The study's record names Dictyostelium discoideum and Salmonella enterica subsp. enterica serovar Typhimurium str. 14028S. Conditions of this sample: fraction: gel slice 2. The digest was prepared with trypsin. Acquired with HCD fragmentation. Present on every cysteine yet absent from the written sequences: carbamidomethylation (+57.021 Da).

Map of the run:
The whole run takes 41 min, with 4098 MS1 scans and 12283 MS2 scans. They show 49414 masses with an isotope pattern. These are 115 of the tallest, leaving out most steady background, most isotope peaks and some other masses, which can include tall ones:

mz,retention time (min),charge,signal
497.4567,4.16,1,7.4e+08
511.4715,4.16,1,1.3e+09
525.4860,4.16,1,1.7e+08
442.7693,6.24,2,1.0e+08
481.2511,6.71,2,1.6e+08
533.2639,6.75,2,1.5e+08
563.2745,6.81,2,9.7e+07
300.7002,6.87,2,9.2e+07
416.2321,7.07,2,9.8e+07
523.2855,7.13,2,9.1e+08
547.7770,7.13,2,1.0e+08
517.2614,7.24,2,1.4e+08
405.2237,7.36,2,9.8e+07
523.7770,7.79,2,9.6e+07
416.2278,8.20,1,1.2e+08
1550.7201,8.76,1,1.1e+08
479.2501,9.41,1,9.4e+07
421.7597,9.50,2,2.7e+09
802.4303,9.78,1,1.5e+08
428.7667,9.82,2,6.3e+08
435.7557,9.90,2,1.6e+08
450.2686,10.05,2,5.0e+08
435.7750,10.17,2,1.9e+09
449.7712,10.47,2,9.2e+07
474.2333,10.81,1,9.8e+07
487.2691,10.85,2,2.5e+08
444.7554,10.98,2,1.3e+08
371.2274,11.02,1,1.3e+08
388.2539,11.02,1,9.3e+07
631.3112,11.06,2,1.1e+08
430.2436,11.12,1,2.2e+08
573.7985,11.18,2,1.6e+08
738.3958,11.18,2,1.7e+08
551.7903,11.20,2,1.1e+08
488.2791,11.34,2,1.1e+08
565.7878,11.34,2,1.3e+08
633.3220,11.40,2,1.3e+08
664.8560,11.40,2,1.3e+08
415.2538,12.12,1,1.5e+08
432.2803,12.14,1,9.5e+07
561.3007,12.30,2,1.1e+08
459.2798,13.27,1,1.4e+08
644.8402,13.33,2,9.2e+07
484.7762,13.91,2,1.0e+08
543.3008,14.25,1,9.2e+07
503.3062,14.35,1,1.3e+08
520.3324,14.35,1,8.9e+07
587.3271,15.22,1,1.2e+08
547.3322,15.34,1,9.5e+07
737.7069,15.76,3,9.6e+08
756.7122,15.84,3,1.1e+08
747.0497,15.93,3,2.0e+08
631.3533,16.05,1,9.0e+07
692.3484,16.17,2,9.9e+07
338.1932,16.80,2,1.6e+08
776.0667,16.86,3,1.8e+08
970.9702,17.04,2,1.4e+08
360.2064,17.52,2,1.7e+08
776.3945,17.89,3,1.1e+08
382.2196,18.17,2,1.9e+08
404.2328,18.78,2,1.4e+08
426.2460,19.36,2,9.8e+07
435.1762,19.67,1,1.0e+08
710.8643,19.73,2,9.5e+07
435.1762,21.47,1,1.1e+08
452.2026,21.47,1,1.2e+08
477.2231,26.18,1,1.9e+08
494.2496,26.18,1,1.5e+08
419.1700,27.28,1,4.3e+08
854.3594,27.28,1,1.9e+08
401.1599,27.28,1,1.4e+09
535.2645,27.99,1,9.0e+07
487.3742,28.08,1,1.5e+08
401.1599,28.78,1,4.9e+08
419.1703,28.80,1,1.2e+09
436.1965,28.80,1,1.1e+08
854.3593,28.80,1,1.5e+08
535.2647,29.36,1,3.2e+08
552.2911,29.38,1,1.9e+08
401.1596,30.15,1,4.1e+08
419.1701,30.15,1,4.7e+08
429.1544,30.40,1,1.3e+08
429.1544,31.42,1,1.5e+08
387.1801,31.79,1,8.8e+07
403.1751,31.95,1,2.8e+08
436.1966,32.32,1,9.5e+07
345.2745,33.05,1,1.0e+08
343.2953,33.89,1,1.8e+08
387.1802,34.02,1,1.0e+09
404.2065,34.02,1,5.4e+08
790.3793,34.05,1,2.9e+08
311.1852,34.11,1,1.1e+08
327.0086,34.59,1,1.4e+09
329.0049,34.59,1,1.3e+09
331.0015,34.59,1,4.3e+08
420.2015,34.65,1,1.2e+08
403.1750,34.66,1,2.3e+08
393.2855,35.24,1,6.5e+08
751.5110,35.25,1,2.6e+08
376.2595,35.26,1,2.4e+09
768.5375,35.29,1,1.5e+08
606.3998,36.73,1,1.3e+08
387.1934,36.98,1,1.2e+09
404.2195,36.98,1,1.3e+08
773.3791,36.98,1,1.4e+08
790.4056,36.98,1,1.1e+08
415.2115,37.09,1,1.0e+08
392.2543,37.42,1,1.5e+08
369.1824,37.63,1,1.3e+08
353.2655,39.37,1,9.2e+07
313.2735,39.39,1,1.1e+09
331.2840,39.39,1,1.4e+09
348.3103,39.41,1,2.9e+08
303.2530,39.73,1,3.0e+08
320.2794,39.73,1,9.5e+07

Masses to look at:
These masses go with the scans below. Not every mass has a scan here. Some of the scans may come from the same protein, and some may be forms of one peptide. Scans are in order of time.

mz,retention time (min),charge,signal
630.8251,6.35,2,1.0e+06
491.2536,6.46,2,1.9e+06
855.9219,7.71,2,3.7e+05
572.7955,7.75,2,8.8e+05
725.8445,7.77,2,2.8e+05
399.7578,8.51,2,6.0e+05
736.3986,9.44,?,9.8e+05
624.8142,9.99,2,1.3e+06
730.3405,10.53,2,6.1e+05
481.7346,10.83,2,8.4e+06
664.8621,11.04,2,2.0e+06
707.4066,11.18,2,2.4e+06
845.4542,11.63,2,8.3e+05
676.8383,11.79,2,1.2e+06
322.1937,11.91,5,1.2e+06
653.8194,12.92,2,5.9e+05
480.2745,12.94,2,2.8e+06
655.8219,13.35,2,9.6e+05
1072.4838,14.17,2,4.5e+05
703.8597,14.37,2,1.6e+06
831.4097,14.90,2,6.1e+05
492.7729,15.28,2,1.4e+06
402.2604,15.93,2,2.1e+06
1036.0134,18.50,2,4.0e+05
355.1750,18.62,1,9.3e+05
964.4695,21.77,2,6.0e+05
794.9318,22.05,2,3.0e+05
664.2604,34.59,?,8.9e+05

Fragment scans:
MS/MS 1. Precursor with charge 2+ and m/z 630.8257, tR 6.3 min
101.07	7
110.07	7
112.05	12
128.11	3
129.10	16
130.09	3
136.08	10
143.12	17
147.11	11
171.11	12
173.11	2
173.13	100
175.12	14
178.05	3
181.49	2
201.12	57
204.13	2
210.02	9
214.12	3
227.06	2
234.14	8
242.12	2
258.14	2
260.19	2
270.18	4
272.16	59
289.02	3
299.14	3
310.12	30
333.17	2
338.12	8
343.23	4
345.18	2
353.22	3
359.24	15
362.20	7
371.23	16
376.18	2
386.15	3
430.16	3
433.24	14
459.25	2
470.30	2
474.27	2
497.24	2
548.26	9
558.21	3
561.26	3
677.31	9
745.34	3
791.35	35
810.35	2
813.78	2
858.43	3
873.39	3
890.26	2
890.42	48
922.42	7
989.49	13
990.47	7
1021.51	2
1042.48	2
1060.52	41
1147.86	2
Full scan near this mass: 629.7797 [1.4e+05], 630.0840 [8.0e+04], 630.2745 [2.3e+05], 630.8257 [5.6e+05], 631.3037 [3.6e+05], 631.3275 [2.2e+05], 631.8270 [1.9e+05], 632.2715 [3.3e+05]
Putative peptide: TVAVVNEDAQSK
Assignment confidence: very high
Protein: Kinesin-related protein 1 (kif1, Q9NGQ2)
Peaks accounted for: {"Q immonium": 101.07, "y(1)-H2O": 129.10, "y(1)-NH3": 130.09, "VA-CO internal": 143.12, "y(1)": 147.11, "VA internal": 171.11, "a(2)": 173.13, "b(2)": 201.12, "VN internal": 214.12, "y(2)": 234.14, "VAV internal": 270.18, "b(3)": 272.16, "a(4)": 343.23, "y(3)-NH3": 345.18, "b(4)-H2O": 353.22, "y(3)": 362.20, "b(4)": 371.23, "NEDA internal": 430.16, "y(4)": 433.24, "b(5)": 470.30, "y(5)": 548.26, "y(6)": 677.31, "y(7)": 791.35, "y(8)-NH3": 873.39, "y(8)": 890.42, "y(9)": 989.49, "y(10)": 1060.52}

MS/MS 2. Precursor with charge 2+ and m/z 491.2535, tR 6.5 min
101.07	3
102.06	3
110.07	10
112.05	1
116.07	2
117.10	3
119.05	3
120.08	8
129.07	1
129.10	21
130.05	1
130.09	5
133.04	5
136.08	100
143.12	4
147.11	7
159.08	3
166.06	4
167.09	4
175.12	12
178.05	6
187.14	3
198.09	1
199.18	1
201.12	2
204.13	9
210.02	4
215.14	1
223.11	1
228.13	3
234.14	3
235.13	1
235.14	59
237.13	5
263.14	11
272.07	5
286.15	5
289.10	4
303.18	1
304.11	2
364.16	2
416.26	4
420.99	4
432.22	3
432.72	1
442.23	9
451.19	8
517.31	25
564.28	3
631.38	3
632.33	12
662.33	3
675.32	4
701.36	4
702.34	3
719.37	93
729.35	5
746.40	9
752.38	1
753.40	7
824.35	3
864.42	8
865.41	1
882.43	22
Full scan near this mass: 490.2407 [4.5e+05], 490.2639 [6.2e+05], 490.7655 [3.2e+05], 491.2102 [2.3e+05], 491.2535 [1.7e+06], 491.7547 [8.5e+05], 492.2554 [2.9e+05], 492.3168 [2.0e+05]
Putative peptide: VYSDTIQR
Assignment confidence: very high
Protein: Kinesin-related protein 1 (kif1, Q9NGQ2)
Peaks accounted for: {"Q immonium": 101.07, "Y immonium": 136.08, "y(1)": 175.12, "TI-CO internal": 187.14, "TI internal": 215.14, "a(2)": 235.14, "b(2)": 263.14, "y(2)-NH3": 286.15, "y(2)": 303.18, "SDT internal": 304.11, "y(3)": 416.26, "y(7)-H2O 2+": 432.72, "y(4)": 517.31, "y(5)": 632.33, "y(6)-H2O": 701.36, "y(6)-NH3": 702.34, "y(6)": 719.37, "y(7)-H2O": 864.42, "y(7)-NH3": 865.41, "y(7)": 882.43}

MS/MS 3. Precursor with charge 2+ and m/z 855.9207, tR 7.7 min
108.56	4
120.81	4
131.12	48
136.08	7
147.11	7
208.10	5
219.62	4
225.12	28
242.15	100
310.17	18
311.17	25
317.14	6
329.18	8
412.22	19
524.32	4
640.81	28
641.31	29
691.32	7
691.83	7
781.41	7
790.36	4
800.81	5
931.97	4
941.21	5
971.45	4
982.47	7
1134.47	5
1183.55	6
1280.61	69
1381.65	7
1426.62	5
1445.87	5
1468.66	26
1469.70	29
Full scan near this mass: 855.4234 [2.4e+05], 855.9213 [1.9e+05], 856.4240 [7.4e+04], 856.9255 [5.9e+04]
Putative peptide: IQSTPSNSNEQTIYK picked at isotope +1
Assignment confidence: very high
Protein: Kinesin-related protein 1 (kif1, Q9NGQ2)
Peaks accounted for: {"Y immonium": 136.08, "y(1)": 147.11, "b(2)-NH3": 225.12, "b(2)": 242.15, "y(2)": 310.17, "b(3)-H2O": 311.17, "QST internal": 317.14, "b(3)": 329.18, "b(4)-H2O": 412.22, "y(4)": 524.32, "y(11) 2+": 640.81, "y(11) 2+ M+1": 641.31, "y(12) 2+": 691.32, "y(12) 2+ M+1": 691.83, "y(6)": 781.41, "y(14)-NH3 2+": 790.36, "y(8)": 982.47, "y(10)": 1183.55, "y(11)": 1280.61, "y(12)": 1381.65}

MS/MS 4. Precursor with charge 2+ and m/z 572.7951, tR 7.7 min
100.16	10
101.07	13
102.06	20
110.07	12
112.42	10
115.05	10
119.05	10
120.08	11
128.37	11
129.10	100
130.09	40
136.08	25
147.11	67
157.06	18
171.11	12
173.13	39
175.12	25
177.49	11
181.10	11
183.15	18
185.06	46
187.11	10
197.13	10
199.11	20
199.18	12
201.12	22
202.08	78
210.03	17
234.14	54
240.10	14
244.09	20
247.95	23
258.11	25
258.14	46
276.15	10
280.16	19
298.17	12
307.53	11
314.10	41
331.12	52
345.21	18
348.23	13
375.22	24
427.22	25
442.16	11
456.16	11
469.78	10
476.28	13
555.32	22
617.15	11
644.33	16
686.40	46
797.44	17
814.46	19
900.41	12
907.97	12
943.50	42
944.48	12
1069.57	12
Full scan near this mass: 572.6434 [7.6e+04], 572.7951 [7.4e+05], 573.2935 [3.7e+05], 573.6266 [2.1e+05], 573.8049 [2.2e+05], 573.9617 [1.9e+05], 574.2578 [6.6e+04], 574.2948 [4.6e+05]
Putative peptide: SNEQLPTVEK
Assignment confidence: very high
Protein: Kinesin-related protein 1 (kif1, Q9NGQ2)
Peaks accounted for: {"Q immonium": 101.07, "E immonium": 102.06, "y(1)-H2O": 129.10, "y(1)-NH3": 130.09, "y(1)": 147.11, "PT-CO internal": 171.11, "TV-CO internal": 173.13, "PT-H2O internal": 181.10, "b(2)-NH3": 185.06, "PT internal": 199.11, "TV internal": 201.12, "b(2)": 202.08, "EQ-H2O internal": 240.10, "NE internal": 244.09, "EQ internal": 258.11, "y(2)-H2O": 258.14, "y(2)": 276.15, "PTV-H2O internal": 280.16, "PTV internal": 298.17, "b(3)-NH3": 314.10, "b(3)": 331.12, "y(3)": 375.22, "PTVE internal": 427.22, "b(4)-NH3": 442.16, "y(6)": 686.40, "y(7)-NH3": 797.44, "y(7)": 814.46, "y(8)": 943.50}

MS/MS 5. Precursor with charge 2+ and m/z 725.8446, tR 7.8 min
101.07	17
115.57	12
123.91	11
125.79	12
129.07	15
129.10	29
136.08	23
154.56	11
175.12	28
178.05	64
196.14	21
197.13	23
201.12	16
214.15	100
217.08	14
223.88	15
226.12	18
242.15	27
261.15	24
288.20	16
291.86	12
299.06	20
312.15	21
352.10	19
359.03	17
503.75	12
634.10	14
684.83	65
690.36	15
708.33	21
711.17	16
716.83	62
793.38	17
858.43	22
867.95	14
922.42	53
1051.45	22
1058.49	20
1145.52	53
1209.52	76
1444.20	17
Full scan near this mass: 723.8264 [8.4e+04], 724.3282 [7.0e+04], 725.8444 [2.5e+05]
Putative peptide: QISAEEQM[Oxidation]ETLR
Assignment confidence: very high
Protein: Kinesin-related protein 1 (kif1, Q9NGQ2)
Peaks accounted for: {"a(1)": 101.07, "y(1)": 175.12, "IS internal": 201.12, "a(2)": 214.15, "b(2)": 242.15, "y(2)": 288.20, "b(3)-NH3": 312.15, "precursor-H2O 2+": 716.83, "y(6)": 793.38, "y(7)": 922.42, "y(8)": 1051.45, "y(9)-CH4SO": 1058.49, "y(10)-CH4SO": 1145.52, "y(10)": 1209.52}

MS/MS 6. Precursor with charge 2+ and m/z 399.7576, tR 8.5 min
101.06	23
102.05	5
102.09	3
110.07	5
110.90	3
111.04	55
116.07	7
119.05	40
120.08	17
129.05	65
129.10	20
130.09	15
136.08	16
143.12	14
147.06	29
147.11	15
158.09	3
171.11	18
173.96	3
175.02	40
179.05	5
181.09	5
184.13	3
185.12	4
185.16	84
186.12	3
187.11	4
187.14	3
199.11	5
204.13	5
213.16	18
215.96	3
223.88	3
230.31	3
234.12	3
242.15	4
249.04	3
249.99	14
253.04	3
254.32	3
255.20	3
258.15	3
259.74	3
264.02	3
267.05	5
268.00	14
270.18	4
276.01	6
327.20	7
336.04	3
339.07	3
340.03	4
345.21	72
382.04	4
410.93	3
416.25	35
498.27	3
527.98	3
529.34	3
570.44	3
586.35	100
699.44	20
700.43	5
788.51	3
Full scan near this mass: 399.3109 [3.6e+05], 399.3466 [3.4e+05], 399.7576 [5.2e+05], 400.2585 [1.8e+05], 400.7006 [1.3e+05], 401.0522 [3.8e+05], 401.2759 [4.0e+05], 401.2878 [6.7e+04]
Putative peptide: VLGIAPTK
Assignment confidence: very high
Protein: Poly [ADP-ribose] polymerase (adprt1A, Q54XI2)
Peaks accounted for: {"y(1)-H2O": 129.10, "y(1)-NH3": 130.09, "LG-CO internal": 143.12, "y(1)": 147.11, "LG internal": 171.11, "a(2)": 185.16, "PT internal": 199.11, "b(2)": 213.16, "GIA internal": 242.15, "b(3)": 270.18, "y(3)-H2O": 327.20, "y(3)": 345.21, "y(4)": 416.25, "y(6)": 586.35, "y(7)": 699.44}

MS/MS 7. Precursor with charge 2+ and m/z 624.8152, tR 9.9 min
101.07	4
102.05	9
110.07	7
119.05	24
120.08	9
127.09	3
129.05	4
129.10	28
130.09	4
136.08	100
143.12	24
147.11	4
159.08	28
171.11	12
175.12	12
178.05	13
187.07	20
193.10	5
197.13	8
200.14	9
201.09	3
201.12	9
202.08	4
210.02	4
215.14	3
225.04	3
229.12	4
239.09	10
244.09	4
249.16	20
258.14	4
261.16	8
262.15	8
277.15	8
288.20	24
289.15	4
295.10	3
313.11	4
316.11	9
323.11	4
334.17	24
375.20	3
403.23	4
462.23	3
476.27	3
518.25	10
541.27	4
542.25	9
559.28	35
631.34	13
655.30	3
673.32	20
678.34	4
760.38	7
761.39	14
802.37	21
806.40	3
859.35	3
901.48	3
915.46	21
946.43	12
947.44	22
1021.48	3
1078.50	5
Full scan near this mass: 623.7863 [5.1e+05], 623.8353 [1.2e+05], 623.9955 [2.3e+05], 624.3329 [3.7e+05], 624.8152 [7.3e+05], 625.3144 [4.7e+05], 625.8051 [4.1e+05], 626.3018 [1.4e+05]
Putative peptide: GLYLENPSNNK
Assignment confidence: very high
Protein: Kinesin-related protein 1 (kif1, Q9NGQ2)
Peaks accounted for: {"E immonium": 102.05, "y(1)-H2O": 129.10, "y(1)-NH3": 130.09, "Y immonium": 136.08, "a(2)": 143.12, "y(1)": 147.11, "b(2)": 171.11, "SN internal": 202.08, "EN internal": 244.09, "LY-CO internal": 249.16, "y(2)": 261.16, "LY internal": 277.15, "b(3)": 334.17, "y(3)": 375.20, "y(4)": 462.23, "y(5)-H2O": 541.27, "y(5)-NH3": 542.25, "y(5)": 559.28, "y(6)": 673.32, "y(7)": 802.37, "y(8)": 915.46, "y(9)": 1078.50}

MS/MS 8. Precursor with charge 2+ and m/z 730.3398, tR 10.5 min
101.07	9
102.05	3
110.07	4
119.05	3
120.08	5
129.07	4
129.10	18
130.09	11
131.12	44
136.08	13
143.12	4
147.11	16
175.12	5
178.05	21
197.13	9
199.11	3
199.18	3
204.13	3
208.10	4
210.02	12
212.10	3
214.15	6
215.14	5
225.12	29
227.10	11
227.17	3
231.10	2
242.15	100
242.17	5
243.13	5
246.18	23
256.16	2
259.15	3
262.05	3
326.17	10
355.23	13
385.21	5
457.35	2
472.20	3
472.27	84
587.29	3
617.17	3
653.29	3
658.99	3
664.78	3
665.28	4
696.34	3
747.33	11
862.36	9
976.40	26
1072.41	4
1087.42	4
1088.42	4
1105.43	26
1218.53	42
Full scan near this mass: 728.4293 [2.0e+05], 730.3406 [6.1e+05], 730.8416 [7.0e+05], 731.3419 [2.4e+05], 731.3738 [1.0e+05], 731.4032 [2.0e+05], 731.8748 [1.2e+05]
Putative peptide: LQLENDCDPEVK
Assignment confidence: very high
Protein: Kinesin-related protein 1 (kif1, Q9NGQ2)
Peaks accounted for: {"Q immonium": 101.07, "E immonium": 102.05, "y(1)-H2O": 129.10, "y(1)-NH3": 130.09, "y(1)": 147.11, "PE-CO internal": 199.11, "a(2)": 214.15, "LE-CO internal": 215.14, "b(2)-NH3": 225.12, "PE internal": 227.10, "b(2)": 242.15, "LE internal": 243.13, "y(2)": 246.18, "PEV internal": 326.17, "b(3)": 355.23, "LEND internal": 472.20, "y(4)": 472.27, "y(11)-NH3 2+": 665.28, "y(6)": 747.33, "y(7)": 862.36, "y(8)": 976.40, "y(9)-H2O": 1087.42, "y(9)-NH3": 1088.42, "y(9)": 1105.43, "y(10)": 1218.53}

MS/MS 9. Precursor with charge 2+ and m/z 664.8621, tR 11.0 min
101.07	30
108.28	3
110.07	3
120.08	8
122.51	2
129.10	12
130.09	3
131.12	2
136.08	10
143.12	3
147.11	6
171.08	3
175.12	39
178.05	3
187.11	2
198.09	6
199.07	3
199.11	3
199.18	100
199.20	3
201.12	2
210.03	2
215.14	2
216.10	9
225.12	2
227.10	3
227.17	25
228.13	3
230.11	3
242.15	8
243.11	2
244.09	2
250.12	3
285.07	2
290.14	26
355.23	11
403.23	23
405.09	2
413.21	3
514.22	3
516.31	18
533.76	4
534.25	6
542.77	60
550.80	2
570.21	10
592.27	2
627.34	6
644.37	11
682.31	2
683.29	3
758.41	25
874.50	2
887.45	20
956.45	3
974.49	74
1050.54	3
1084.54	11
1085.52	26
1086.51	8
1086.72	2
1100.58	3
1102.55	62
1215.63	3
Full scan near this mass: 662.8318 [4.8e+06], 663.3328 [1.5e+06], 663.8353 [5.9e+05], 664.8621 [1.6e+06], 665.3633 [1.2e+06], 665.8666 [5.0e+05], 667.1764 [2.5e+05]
Putative peptide: LIQSENQLIDR
Assignment confidence: very high
Protein: Kinesin-related protein 1 (kif1, Q9NGQ2)
Peaks accounted for: {"Q immonium": 101.07, "y(1)": 175.12, "QS-H2O internal": 198.09, "a(2)": 199.18, "QS internal": 216.10, "b(2)": 227.17, "IQ internal": 242.15, "NQ internal": 243.11, "EN internal": 244.09, "y(2)": 290.14, "b(3)": 355.23, "y(3)": 403.23, "y(4)": 516.31, "y(9)-H2O 2+": 542.77, "y(5)-NH3": 627.34, "y(5)": 644.37, "y(6)": 758.41, "y(7)": 887.45, "y(8)": 974.49, "y(9)-H2O": 1084.54, "y(9)-NH3": 1085.52, "y(9)": 1102.55, "y(10)": 1215.63}

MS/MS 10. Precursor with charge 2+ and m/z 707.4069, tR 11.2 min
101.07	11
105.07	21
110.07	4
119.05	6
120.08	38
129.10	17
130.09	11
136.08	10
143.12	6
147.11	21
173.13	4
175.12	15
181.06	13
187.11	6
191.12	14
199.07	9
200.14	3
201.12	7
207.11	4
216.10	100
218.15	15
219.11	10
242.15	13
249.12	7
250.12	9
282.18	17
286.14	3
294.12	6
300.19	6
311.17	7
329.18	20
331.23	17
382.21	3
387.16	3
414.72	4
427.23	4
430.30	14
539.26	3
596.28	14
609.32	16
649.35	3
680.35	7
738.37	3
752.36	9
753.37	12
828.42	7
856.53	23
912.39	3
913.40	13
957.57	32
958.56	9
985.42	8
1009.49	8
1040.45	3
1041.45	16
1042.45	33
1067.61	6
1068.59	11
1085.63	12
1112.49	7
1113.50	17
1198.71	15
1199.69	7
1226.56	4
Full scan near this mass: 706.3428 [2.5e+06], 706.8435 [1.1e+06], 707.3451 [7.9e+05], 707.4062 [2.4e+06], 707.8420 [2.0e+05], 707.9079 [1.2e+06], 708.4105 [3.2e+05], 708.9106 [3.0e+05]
Putative peptide: SQLQTGQQIVLAK
Assignment confidence: very high
Protein: Kinesin-related protein 1 (kif1, Q9NGQ2)
Peaks accounted for: {"Q immonium": 101.07, "y(1)-H2O": 129.10, "y(1)-NH3": 130.09, "y(1)": 147.11, "b(2)-NH3": 199.07, "y(2)-H2O": 200.14, "y(2)-NH3": 201.12, "b(2)": 216.10, "y(2)": 218.15, "QL internal": 242.15, "b(3)-H2O": 311.17, "b(3)": 329.18, "y(3)": 331.23, "GQQI internal": 427.23, "y(4)": 430.30, "y(8)": 856.53, "y(9)": 957.57, "y(10)-H2O": 1067.61, "y(10)-NH3": 1068.59, "y(10)": 1085.63, "y(11)": 1198.71}
Probable second peptide in the scan: VSLAGACGVGGYGSR/2 at m/z 705.84, with y(1) 175.12, b(2) 187.11, b(3) 300.19, y(5) 539.26, y(6) 596.28, y(8) 752.36, y(9) 912.39, y(11) 1040.45

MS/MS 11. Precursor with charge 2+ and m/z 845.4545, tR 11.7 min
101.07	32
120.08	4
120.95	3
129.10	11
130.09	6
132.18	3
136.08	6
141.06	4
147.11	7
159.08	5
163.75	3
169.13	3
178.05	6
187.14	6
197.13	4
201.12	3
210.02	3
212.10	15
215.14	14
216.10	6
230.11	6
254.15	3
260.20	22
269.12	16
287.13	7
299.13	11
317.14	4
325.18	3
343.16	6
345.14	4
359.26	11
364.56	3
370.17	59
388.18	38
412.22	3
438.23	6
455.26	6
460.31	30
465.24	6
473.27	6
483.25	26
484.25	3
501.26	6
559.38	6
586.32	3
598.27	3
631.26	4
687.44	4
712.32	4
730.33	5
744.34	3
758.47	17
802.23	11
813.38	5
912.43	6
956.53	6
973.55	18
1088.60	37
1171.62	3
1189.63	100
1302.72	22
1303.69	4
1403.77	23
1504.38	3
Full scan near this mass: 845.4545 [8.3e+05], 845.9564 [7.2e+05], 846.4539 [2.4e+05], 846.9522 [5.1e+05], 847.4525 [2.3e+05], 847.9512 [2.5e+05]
Putative peptide: ASQTITDQSAQVTVLK
Assignment confidence: very high
Protein: Kinesin-related protein 1 (kif1, Q9NGQ2)
Peaks accounted for: {"Q immonium": 101.07, "y(1)-H2O": 129.10, "y(1)-NH3": 130.09, "b(2)-H2O": 141.06, "y(1)": 147.11, "b(2)": 159.08, "TI-CO internal": 187.14, "TI-H2O internal": 197.13, "VT internal": 201.12, "QT-H2O internal": 212.10, "TI internal": 215.14, "SQ internal": 216.10, "QT internal": 230.11, "y(2)": 260.20, "b(3)-H2O": 269.12, "b(3)": 287.13, "SQT-H2O internal": 299.13, "SQT internal": 317.14, "TDQ internal": 345.14, "y(3)": 359.26, "b(4)-H2O": 370.17, "b(4)": 388.18, "y(4)": 460.31, "a(5)": 473.27, "b(5)-H2O": 483.25, "b(5)": 501.26, "y(5)": 559.38, "y(11)-H2O 2+": 586.32, "y(6)": 687.44, "y(7)": 758.47, "y(9)-NH3": 956.53, "y(9)": 973.55, "y(10)": 1088.60, "y(11)-H2O": 1171.62, "y(11)": 1189.63, "y(12)": 1302.72, "y(13)": 1403.77}

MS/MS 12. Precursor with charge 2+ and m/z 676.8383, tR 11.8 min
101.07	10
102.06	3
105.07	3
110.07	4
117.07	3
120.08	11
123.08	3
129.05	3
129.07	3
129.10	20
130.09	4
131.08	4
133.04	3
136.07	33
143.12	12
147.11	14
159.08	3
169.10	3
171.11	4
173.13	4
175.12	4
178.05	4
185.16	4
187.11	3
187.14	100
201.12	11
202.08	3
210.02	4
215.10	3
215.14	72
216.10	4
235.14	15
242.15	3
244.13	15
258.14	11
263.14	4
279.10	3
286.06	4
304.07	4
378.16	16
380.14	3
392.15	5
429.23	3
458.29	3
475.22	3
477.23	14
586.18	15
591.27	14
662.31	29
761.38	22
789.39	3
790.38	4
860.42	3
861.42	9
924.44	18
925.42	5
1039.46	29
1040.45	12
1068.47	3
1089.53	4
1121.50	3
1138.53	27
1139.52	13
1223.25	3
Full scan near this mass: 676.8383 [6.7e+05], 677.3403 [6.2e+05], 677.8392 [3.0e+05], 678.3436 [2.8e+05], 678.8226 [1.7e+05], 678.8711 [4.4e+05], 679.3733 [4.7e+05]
Putative peptide: TLVDYVANSQDK
Assignment confidence: very high
Protein: Poly [ADP-ribose] polymerase (adprt1A, Q54XI2)
Peaks accounted for: {"Q immonium": 101.07, "y(1)-H2O": 129.10, "y(1)-NH3": 130.09, "Y immonium": 136.07, "VA-CO internal": 143.12, "y(1)": 147.11, "VA internal": 171.11, "VD-CO internal": 187.11, "a(2)": 187.14, "NS internal": 202.08, "VD internal": 215.10, "b(2)": 215.14, "SQ internal": 216.10, "YV-CO internal": 235.14, "y(2)-H2O": 244.13, "YV internal": 263.14, "DY internal": 279.10, "VDY internal": 378.16, "b(4)": 429.23, "y(4)": 477.23, "y(5)": 591.27, "y(6)": 662.31, "y(7)": 761.38, "y(8)": 924.44, "y(9)": 1039.46, "y(10)-NH3": 1121.50, "y(10)": 1138.53}

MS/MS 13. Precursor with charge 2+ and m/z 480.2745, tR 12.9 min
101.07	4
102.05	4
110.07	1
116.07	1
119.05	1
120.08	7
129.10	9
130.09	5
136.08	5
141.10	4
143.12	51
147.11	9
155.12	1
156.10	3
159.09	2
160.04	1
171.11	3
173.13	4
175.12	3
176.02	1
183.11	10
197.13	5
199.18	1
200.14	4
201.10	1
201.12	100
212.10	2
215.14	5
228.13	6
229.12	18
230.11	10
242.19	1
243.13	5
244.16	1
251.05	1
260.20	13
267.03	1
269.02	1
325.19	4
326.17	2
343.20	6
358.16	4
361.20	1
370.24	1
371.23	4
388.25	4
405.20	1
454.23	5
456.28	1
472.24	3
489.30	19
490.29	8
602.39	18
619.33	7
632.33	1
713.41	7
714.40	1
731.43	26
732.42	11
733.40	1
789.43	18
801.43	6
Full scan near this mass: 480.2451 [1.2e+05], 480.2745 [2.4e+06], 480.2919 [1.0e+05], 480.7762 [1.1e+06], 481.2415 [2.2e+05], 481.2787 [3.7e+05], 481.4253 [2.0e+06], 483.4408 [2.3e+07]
Putative peptide: DLEITQLK
Assignment confidence: very high
Protein: Kinesin-related protein 1 (kif1, Q9NGQ2)
Peaks accounted for: {"Q immonium": 101.07, "E immonium": 102.05, "y(1)-H2O": 129.10, "y(1)-NH3": 130.09, "y(1)": 147.11, "IT-H2O internal": 197.13, "a(2)": 201.12, "TQ-H2O internal": 212.10, "IT internal": 215.14, "b(2)": 229.12, "TQ internal": 230.11, "y(2)-H2O": 242.19, "LE internal": 243.13, "y(2)": 260.20, "ITQ-H2O internal": 325.19, "ITQ internal": 343.20, "b(3)": 358.16, "y(3)-H2O": 370.24, "y(3)-NH3": 371.23, "y(3)": 388.25, "ITQL internal": 456.28, "EITQ internal": 472.24, "y(4)": 489.30, "y(5)": 602.39, "y(6)-H2O": 713.41, "y(6)-NH3": 714.40, "y(6)": 731.43}

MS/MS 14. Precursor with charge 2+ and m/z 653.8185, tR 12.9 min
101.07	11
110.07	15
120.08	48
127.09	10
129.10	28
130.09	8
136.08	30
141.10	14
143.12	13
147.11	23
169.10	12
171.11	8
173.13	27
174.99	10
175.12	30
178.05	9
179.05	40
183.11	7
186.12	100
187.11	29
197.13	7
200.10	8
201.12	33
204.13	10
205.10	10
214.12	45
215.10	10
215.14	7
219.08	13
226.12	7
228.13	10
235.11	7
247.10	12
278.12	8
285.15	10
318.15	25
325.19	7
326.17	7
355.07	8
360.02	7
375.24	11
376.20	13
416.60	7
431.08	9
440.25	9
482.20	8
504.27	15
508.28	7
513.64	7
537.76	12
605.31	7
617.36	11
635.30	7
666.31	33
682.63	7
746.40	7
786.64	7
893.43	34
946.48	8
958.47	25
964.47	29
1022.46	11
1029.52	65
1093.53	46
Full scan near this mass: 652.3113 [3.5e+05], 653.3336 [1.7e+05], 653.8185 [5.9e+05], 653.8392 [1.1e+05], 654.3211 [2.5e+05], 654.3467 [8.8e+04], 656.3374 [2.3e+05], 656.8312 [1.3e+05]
Putative peptide: NVAEM[Oxidation]EIESLR
Assignment confidence: very high
Protein: Kinesin-related protein 1 (kif1, Q9NGQ2)
Peaks accounted for: {"y(1)": 175.12, "a(2)": 186.12, "b(2)": 214.12, "b(3)": 285.15, "y(3)": 375.24, "y(4)": 504.27, "y(5)": 617.36, "y(6)": 746.40, "y(7)": 893.43, "y(8)": 1022.46, "y(9)-CH4SO": 1029.52, "y(9)": 1093.53}

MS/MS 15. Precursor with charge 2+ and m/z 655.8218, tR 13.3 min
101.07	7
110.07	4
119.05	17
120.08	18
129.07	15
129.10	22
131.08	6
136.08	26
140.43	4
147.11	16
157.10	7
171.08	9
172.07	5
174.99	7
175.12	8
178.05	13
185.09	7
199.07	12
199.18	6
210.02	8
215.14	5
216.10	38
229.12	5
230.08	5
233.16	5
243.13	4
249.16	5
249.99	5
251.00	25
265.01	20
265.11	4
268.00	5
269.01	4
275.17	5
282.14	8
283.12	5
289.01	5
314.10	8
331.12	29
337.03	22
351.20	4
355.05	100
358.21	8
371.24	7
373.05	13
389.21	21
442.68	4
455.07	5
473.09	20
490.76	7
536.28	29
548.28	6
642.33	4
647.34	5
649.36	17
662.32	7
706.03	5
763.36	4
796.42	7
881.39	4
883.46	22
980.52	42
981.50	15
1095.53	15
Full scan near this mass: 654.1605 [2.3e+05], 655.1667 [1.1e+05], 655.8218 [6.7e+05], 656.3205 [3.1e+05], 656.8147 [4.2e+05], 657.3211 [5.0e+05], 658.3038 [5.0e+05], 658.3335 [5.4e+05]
Putative peptide: TNDPSFIFNQK
Assignment confidence: very high
Protein: Kinesin-related protein 1 (kif1, Q9NGQ2)
Peaks accounted for: {"Q immonium": 101.07, "F immonium": 120.08, "y(1)-H2O": 129.10, "y(1)": 147.11, "b(2)-NH3": 199.07, "b(2)": 216.10, "y(2)": 275.17, "b(3)-NH3": 314.10, "b(3)": 331.12, "y(3)": 389.21, "y(8) 2+": 490.76, "y(4)": 536.28, "y(9) 2+": 548.28, "y(5)": 649.36, "y(6)": 796.42, "y(7)": 883.46, "y(8)": 980.52, "y(9)": 1095.53}

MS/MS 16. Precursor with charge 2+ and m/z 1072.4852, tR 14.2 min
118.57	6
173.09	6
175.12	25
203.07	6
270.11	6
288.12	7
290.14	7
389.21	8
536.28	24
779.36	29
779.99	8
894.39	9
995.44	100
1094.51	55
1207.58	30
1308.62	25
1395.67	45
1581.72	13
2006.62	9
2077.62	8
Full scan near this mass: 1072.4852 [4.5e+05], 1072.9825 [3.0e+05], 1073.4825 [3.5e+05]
Putative peptide: ATDSSTGESTLVTDQDFVDR
Assignment confidence: very high
Protein: Kinesin-related protein 1 (kif1, Q9NGQ2)
Peaks accounted for: {"b(2)": 173.09, "y(1)": 175.12, "DS internal": 203.07, "b(3)-H2O": 270.11, "b(3)": 288.12, "y(2)": 290.14, "y(3)": 389.21, "y(4)": 536.28, "y(6)": 779.36, "y(7)": 894.39, "y(8)": 995.44, "y(9)": 1094.51, "y(10)": 1207.58, "y(11)": 1308.62, "y(12)": 1395.67, "y(14)": 1581.72}

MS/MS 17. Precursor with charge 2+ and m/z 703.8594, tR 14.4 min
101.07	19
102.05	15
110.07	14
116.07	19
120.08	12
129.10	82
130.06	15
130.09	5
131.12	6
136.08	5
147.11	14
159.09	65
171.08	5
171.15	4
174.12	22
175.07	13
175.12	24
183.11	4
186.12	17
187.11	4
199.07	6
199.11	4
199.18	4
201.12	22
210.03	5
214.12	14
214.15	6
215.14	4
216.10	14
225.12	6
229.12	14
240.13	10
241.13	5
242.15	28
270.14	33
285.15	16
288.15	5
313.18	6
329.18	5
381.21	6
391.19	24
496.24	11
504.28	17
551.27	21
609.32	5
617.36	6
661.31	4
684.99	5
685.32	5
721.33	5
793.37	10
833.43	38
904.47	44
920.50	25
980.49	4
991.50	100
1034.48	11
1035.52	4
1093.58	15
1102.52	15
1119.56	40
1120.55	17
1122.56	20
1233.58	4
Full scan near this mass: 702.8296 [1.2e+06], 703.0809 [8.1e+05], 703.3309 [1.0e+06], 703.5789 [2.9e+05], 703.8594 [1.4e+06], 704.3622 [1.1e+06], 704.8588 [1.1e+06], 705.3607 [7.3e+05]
Putative peptide: SSIQSAESLLSER
Assignment confidence: very high
Protein: Kinesin-related protein 1 (kif1, Q9NGQ2)
Peaks accounted for: {"Q immonium": 101.07, "E immonium": 102.05, "b(2)": 175.07, "y(1)": 175.12, "b(3)-H2O": 270.14, "b(3)": 288.15, "SIQ internal": 329.18, "y(3)": 391.19, "y(4)": 504.28, "y(5)": 617.36, "y(7)": 833.43, "y(8)": 904.47, "y(9)": 991.50, "y(10)": 1119.56}

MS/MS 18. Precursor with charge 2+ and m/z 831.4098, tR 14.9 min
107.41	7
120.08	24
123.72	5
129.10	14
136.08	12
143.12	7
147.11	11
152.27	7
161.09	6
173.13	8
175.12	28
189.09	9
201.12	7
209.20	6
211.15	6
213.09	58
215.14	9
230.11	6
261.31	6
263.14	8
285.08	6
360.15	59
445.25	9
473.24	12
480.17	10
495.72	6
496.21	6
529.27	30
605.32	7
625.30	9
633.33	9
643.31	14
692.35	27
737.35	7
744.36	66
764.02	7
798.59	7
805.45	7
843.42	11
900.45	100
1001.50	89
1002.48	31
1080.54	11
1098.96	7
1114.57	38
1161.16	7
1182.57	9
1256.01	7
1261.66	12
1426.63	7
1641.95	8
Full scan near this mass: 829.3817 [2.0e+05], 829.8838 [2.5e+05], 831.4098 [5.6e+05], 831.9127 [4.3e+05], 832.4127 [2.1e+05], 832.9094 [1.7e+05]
Putative peptide: STPDFLTGVTNPQER
Assignment confidence: very high
Protein: ABC transporter G family member 10 (abcG10, Q54CG0) (or a close relative)
Peaks accounted for: {"F immonium": 120.08, "a(2)": 161.09, "VT-CO internal": 173.13, "y(1)": 175.12, "b(2)": 189.09, "VT internal": 201.12, "PD internal": 213.09, "LT internal": 215.14, "PDF internal": 360.15, "PDFL internal": 473.24, "y(4)": 529.27, "y(5)-H2O": 625.30, "y(5)": 643.31, "y(13) 2+": 737.35, "y(6)": 744.36, "y(7)": 843.42, "y(8)": 900.45, "y(9)": 1001.50, "y(10)": 1114.57, "y(11)": 1261.66}

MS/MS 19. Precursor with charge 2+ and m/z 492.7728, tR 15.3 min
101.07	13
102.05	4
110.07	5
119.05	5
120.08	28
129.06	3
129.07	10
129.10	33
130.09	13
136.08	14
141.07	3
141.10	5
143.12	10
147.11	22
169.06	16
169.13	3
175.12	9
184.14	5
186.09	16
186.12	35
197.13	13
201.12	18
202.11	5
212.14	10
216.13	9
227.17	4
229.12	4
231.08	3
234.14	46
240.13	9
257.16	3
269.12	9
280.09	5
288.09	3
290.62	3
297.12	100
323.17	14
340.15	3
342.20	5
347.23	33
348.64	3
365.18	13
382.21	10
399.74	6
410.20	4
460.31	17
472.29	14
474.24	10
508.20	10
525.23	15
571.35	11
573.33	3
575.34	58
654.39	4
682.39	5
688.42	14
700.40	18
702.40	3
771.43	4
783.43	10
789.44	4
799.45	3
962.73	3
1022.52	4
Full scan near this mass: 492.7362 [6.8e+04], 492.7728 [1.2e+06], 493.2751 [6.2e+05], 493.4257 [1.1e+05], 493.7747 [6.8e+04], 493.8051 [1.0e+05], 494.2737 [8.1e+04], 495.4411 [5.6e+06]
Putative peptide: [Gln->pyro-Glu]-QGQIDILSK
Assignment confidence: very high
Protein: Kinesin-related protein 1 (kif1, Q9NGQ2)
Peaks accounted for: {"Q immonium": 101.07, "y(1)-H2O": 129.10, "y(1)-NH3": 130.09, "a(2)": 141.07, "y(1)": 147.11, "b(2)": 169.06, "GQ internal": 186.09, "LS internal": 201.12, "y(2)-H2O": 216.13, "IL internal": 227.17, "ID internal": 229.12, "y(2)": 234.14, "a(3)": 269.12, "b(3)-NH3": 280.09, "b(3)": 297.12, "IDI internal": 342.20, "y(3)": 347.23, "a(4)": 382.21, "y(7)-H2O 2+": 399.74, "b(4)": 410.20, "y(4)": 460.31, "b(5)-NH3": 508.20, "b(5)": 525.23, "y(5)": 575.34, "y(6)": 688.42, "y(7)-NH3": 799.45}

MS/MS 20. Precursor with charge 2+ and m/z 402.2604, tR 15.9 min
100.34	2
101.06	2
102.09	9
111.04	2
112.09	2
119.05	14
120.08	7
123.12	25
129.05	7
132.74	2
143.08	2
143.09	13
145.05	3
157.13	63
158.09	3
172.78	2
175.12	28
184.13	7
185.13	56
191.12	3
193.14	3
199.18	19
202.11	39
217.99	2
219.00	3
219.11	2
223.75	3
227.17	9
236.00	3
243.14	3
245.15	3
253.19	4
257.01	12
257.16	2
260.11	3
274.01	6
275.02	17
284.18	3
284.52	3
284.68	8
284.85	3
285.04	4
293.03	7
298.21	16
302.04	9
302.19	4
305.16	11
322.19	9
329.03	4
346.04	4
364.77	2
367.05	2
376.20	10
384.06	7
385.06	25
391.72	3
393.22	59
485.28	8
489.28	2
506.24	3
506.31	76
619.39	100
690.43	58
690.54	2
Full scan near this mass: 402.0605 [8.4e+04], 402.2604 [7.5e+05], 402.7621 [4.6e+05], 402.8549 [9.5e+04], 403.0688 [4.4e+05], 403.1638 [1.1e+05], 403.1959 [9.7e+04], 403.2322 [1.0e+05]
Putative peptide: LALLAFR
Assignment confidence: very high
Protein: Kinesin-related protein 1 (kif1, Q9NGQ2)
Peaks accounted for: {"R-NH3 immonium": 112.09, "F immonium": 120.08, "a(2)": 157.13, "y(1)-NH3": 158.09, "y(1)": 175.12, "b(2)": 185.13, "AF-CO internal": 191.12, "LL-CO internal": 199.18, "AF internal": 219.11, "LL internal": 227.17, "b(3)": 298.21, "y(2)-NH3": 305.16, "y(2)": 322.19, "y(3)-NH3": 376.20, "y(3)": 393.22, "y(4)-NH3": 489.28, "y(4)": 506.31, "y(5)": 619.39, "y(6)": 690.43}

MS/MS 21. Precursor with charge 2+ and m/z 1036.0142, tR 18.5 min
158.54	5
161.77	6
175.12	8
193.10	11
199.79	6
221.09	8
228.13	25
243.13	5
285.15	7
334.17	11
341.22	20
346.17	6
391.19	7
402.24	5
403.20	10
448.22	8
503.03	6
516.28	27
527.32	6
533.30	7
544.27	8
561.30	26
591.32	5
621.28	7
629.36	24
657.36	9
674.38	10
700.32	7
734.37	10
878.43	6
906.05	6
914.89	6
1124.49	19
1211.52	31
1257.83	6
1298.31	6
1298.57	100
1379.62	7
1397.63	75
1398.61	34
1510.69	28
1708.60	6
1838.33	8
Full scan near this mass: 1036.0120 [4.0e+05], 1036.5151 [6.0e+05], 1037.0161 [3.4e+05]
Putative peptide: GYLNLLVSSSSTDITESER
Assignment confidence: very high
Protein: Kinesin-related protein 1 (kif1, Q9NGQ2)
Peaks accounted for: {"y(1)": 175.12, "a(2)": 193.10, "b(2)": 221.09, "LN internal": 228.13, "b(3)": 334.17, "LNL internal": 341.22, "y(3)": 391.19, "b(4)": 448.22, "b(5)-NH3": 544.27, "b(5)": 561.30, "y(5)": 621.28, "b(6)-NH3": 657.36, "b(6)": 674.38, "y(6)": 734.37, "y(10)": 1124.49, "y(11)": 1211.52, "y(12)": 1298.57, "y(13)-H2O": 1379.62, "y(13)": 1397.63, "y(14)": 1510.69}

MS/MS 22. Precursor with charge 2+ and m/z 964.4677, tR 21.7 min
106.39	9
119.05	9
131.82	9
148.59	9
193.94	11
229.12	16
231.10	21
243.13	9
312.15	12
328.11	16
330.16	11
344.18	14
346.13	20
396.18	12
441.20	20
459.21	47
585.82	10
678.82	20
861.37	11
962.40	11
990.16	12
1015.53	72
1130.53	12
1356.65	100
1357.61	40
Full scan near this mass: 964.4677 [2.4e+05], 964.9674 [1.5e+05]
Putative peptide: LDTELPEDPFQFTFTK
Assignment confidence: high
Protein: Kinesin-related protein 1 (kif1, Q9NGQ2)
Peaks accounted for: {"b(2)": 229.12, "TE internal": 231.10, "EL internal": 243.13, "b(3)-H2O": 312.15, "DTE-H2O internal": 328.11, "b(3)": 330.16, "TEL internal": 344.18, "DTE internal": 346.13, "b(4)-H2O": 441.20, "b(4)": 459.21, "y(11) 2+": 678.82, "y(8)": 1015.53, "y(9)": 1130.53, "y(11)": 1356.65}

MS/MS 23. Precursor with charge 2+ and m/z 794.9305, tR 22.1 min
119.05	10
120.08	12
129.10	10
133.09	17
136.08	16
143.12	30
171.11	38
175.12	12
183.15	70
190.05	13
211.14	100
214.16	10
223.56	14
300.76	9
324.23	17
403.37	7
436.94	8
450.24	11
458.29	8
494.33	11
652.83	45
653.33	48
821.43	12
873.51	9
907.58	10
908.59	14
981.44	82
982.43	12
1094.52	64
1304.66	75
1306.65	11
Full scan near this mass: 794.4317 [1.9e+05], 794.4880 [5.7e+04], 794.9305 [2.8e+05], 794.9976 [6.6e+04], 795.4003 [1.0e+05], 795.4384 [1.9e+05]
Putative peptide: GIIPLICEELFQR picked at isotope +1
Assignment confidence: very high
Protein: Kinesin-related protein 1 (kif1, Q9NGQ2)
Peaks accounted for: {"F immonium": 120.08, "a(2)": 143.12, "b(2)": 171.11, "y(1)": 175.12, "IP-CO internal": 183.15, "IP internal": 211.14, "IIP internal": 324.23, "y(3)": 450.24, "b(5)": 494.33, "y(10) 2+": 652.83, "y(10) 2+ M+1": 653.33, "y(7)": 981.44, "y(8)": 1094.52, "y(10)": 1304.66}

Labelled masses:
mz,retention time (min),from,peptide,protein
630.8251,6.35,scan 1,TVAVVNEDAQSK,kif1
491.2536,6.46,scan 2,VYSDTIQR,kif1
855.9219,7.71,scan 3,IQSTPSNSNEQTIYK picked at isotope +1,kif1
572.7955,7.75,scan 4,SNEQLPTVEK,kif1
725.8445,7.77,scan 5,QISAEEQM[Oxidation]ETLR,kif1
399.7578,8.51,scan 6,VLGIAPTK,adprt1A
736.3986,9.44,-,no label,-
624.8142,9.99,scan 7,GLYLENPSNNK,kif1
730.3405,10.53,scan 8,LQLENDCDPEVK,kif1
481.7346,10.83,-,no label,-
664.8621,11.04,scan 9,LIQSENQLIDR,kif1
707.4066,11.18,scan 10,SQLQTGQQIVLAK,kif1
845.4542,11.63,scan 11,ASQTITDQSAQVTVLK,kif1
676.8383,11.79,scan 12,TLVDYVANSQDK,adprt1A
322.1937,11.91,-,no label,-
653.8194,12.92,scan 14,NVAEM[Oxidation]EIESLR,kif1
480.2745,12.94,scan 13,DLEITQLK,kif1
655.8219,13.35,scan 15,TNDPSFIFNQK,kif1
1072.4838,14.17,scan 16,ATDSSTGESTLVTDQDFVDR,kif1
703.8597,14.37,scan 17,SSIQSAESLLSER,kif1
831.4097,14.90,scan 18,STPDFLTGVTNPQER,abcG10 (or a close relative)
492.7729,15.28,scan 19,[Gln->pyro-Glu]-QGQIDILSK,kif1
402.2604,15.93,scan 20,LALLAFR,kif1
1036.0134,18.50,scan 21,GYLNLLVSSSSTDITESER,kif1
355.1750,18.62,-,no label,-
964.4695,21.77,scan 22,LDTELPEDPFQFTFTK,kif1
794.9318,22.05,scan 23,GIIPLICEELFQR picked at isotope +1,kif1
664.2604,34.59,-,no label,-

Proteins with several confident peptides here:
- Scans 1, 2, 3, 4, 5, 7, 8, 9, 10, 11, 13, 14, 15, 16, 17, 19, 20, 21, 22 and 23: 20 peptides of Kinesin-related protein 1 (kif1, Q9NGQ2). These scans cover residues 120-147, 357-368, 675-686, 692-698, 769-788, 802-817, 852-881, 1268-1278, 1644-1656, 1753-1763, 1785-1805, 1833-1841, 1938-1953, 1962-1971, 1980-1990, 2059-2070 and 2100-2107 of its 2205 residues.
- Scans 6 and 12: 2 peptides of Poly [ADP-ribose] polymerase (adprt1A, Q54XI2). These scans cover residues 294-301 and 741-752 of its 938 residues.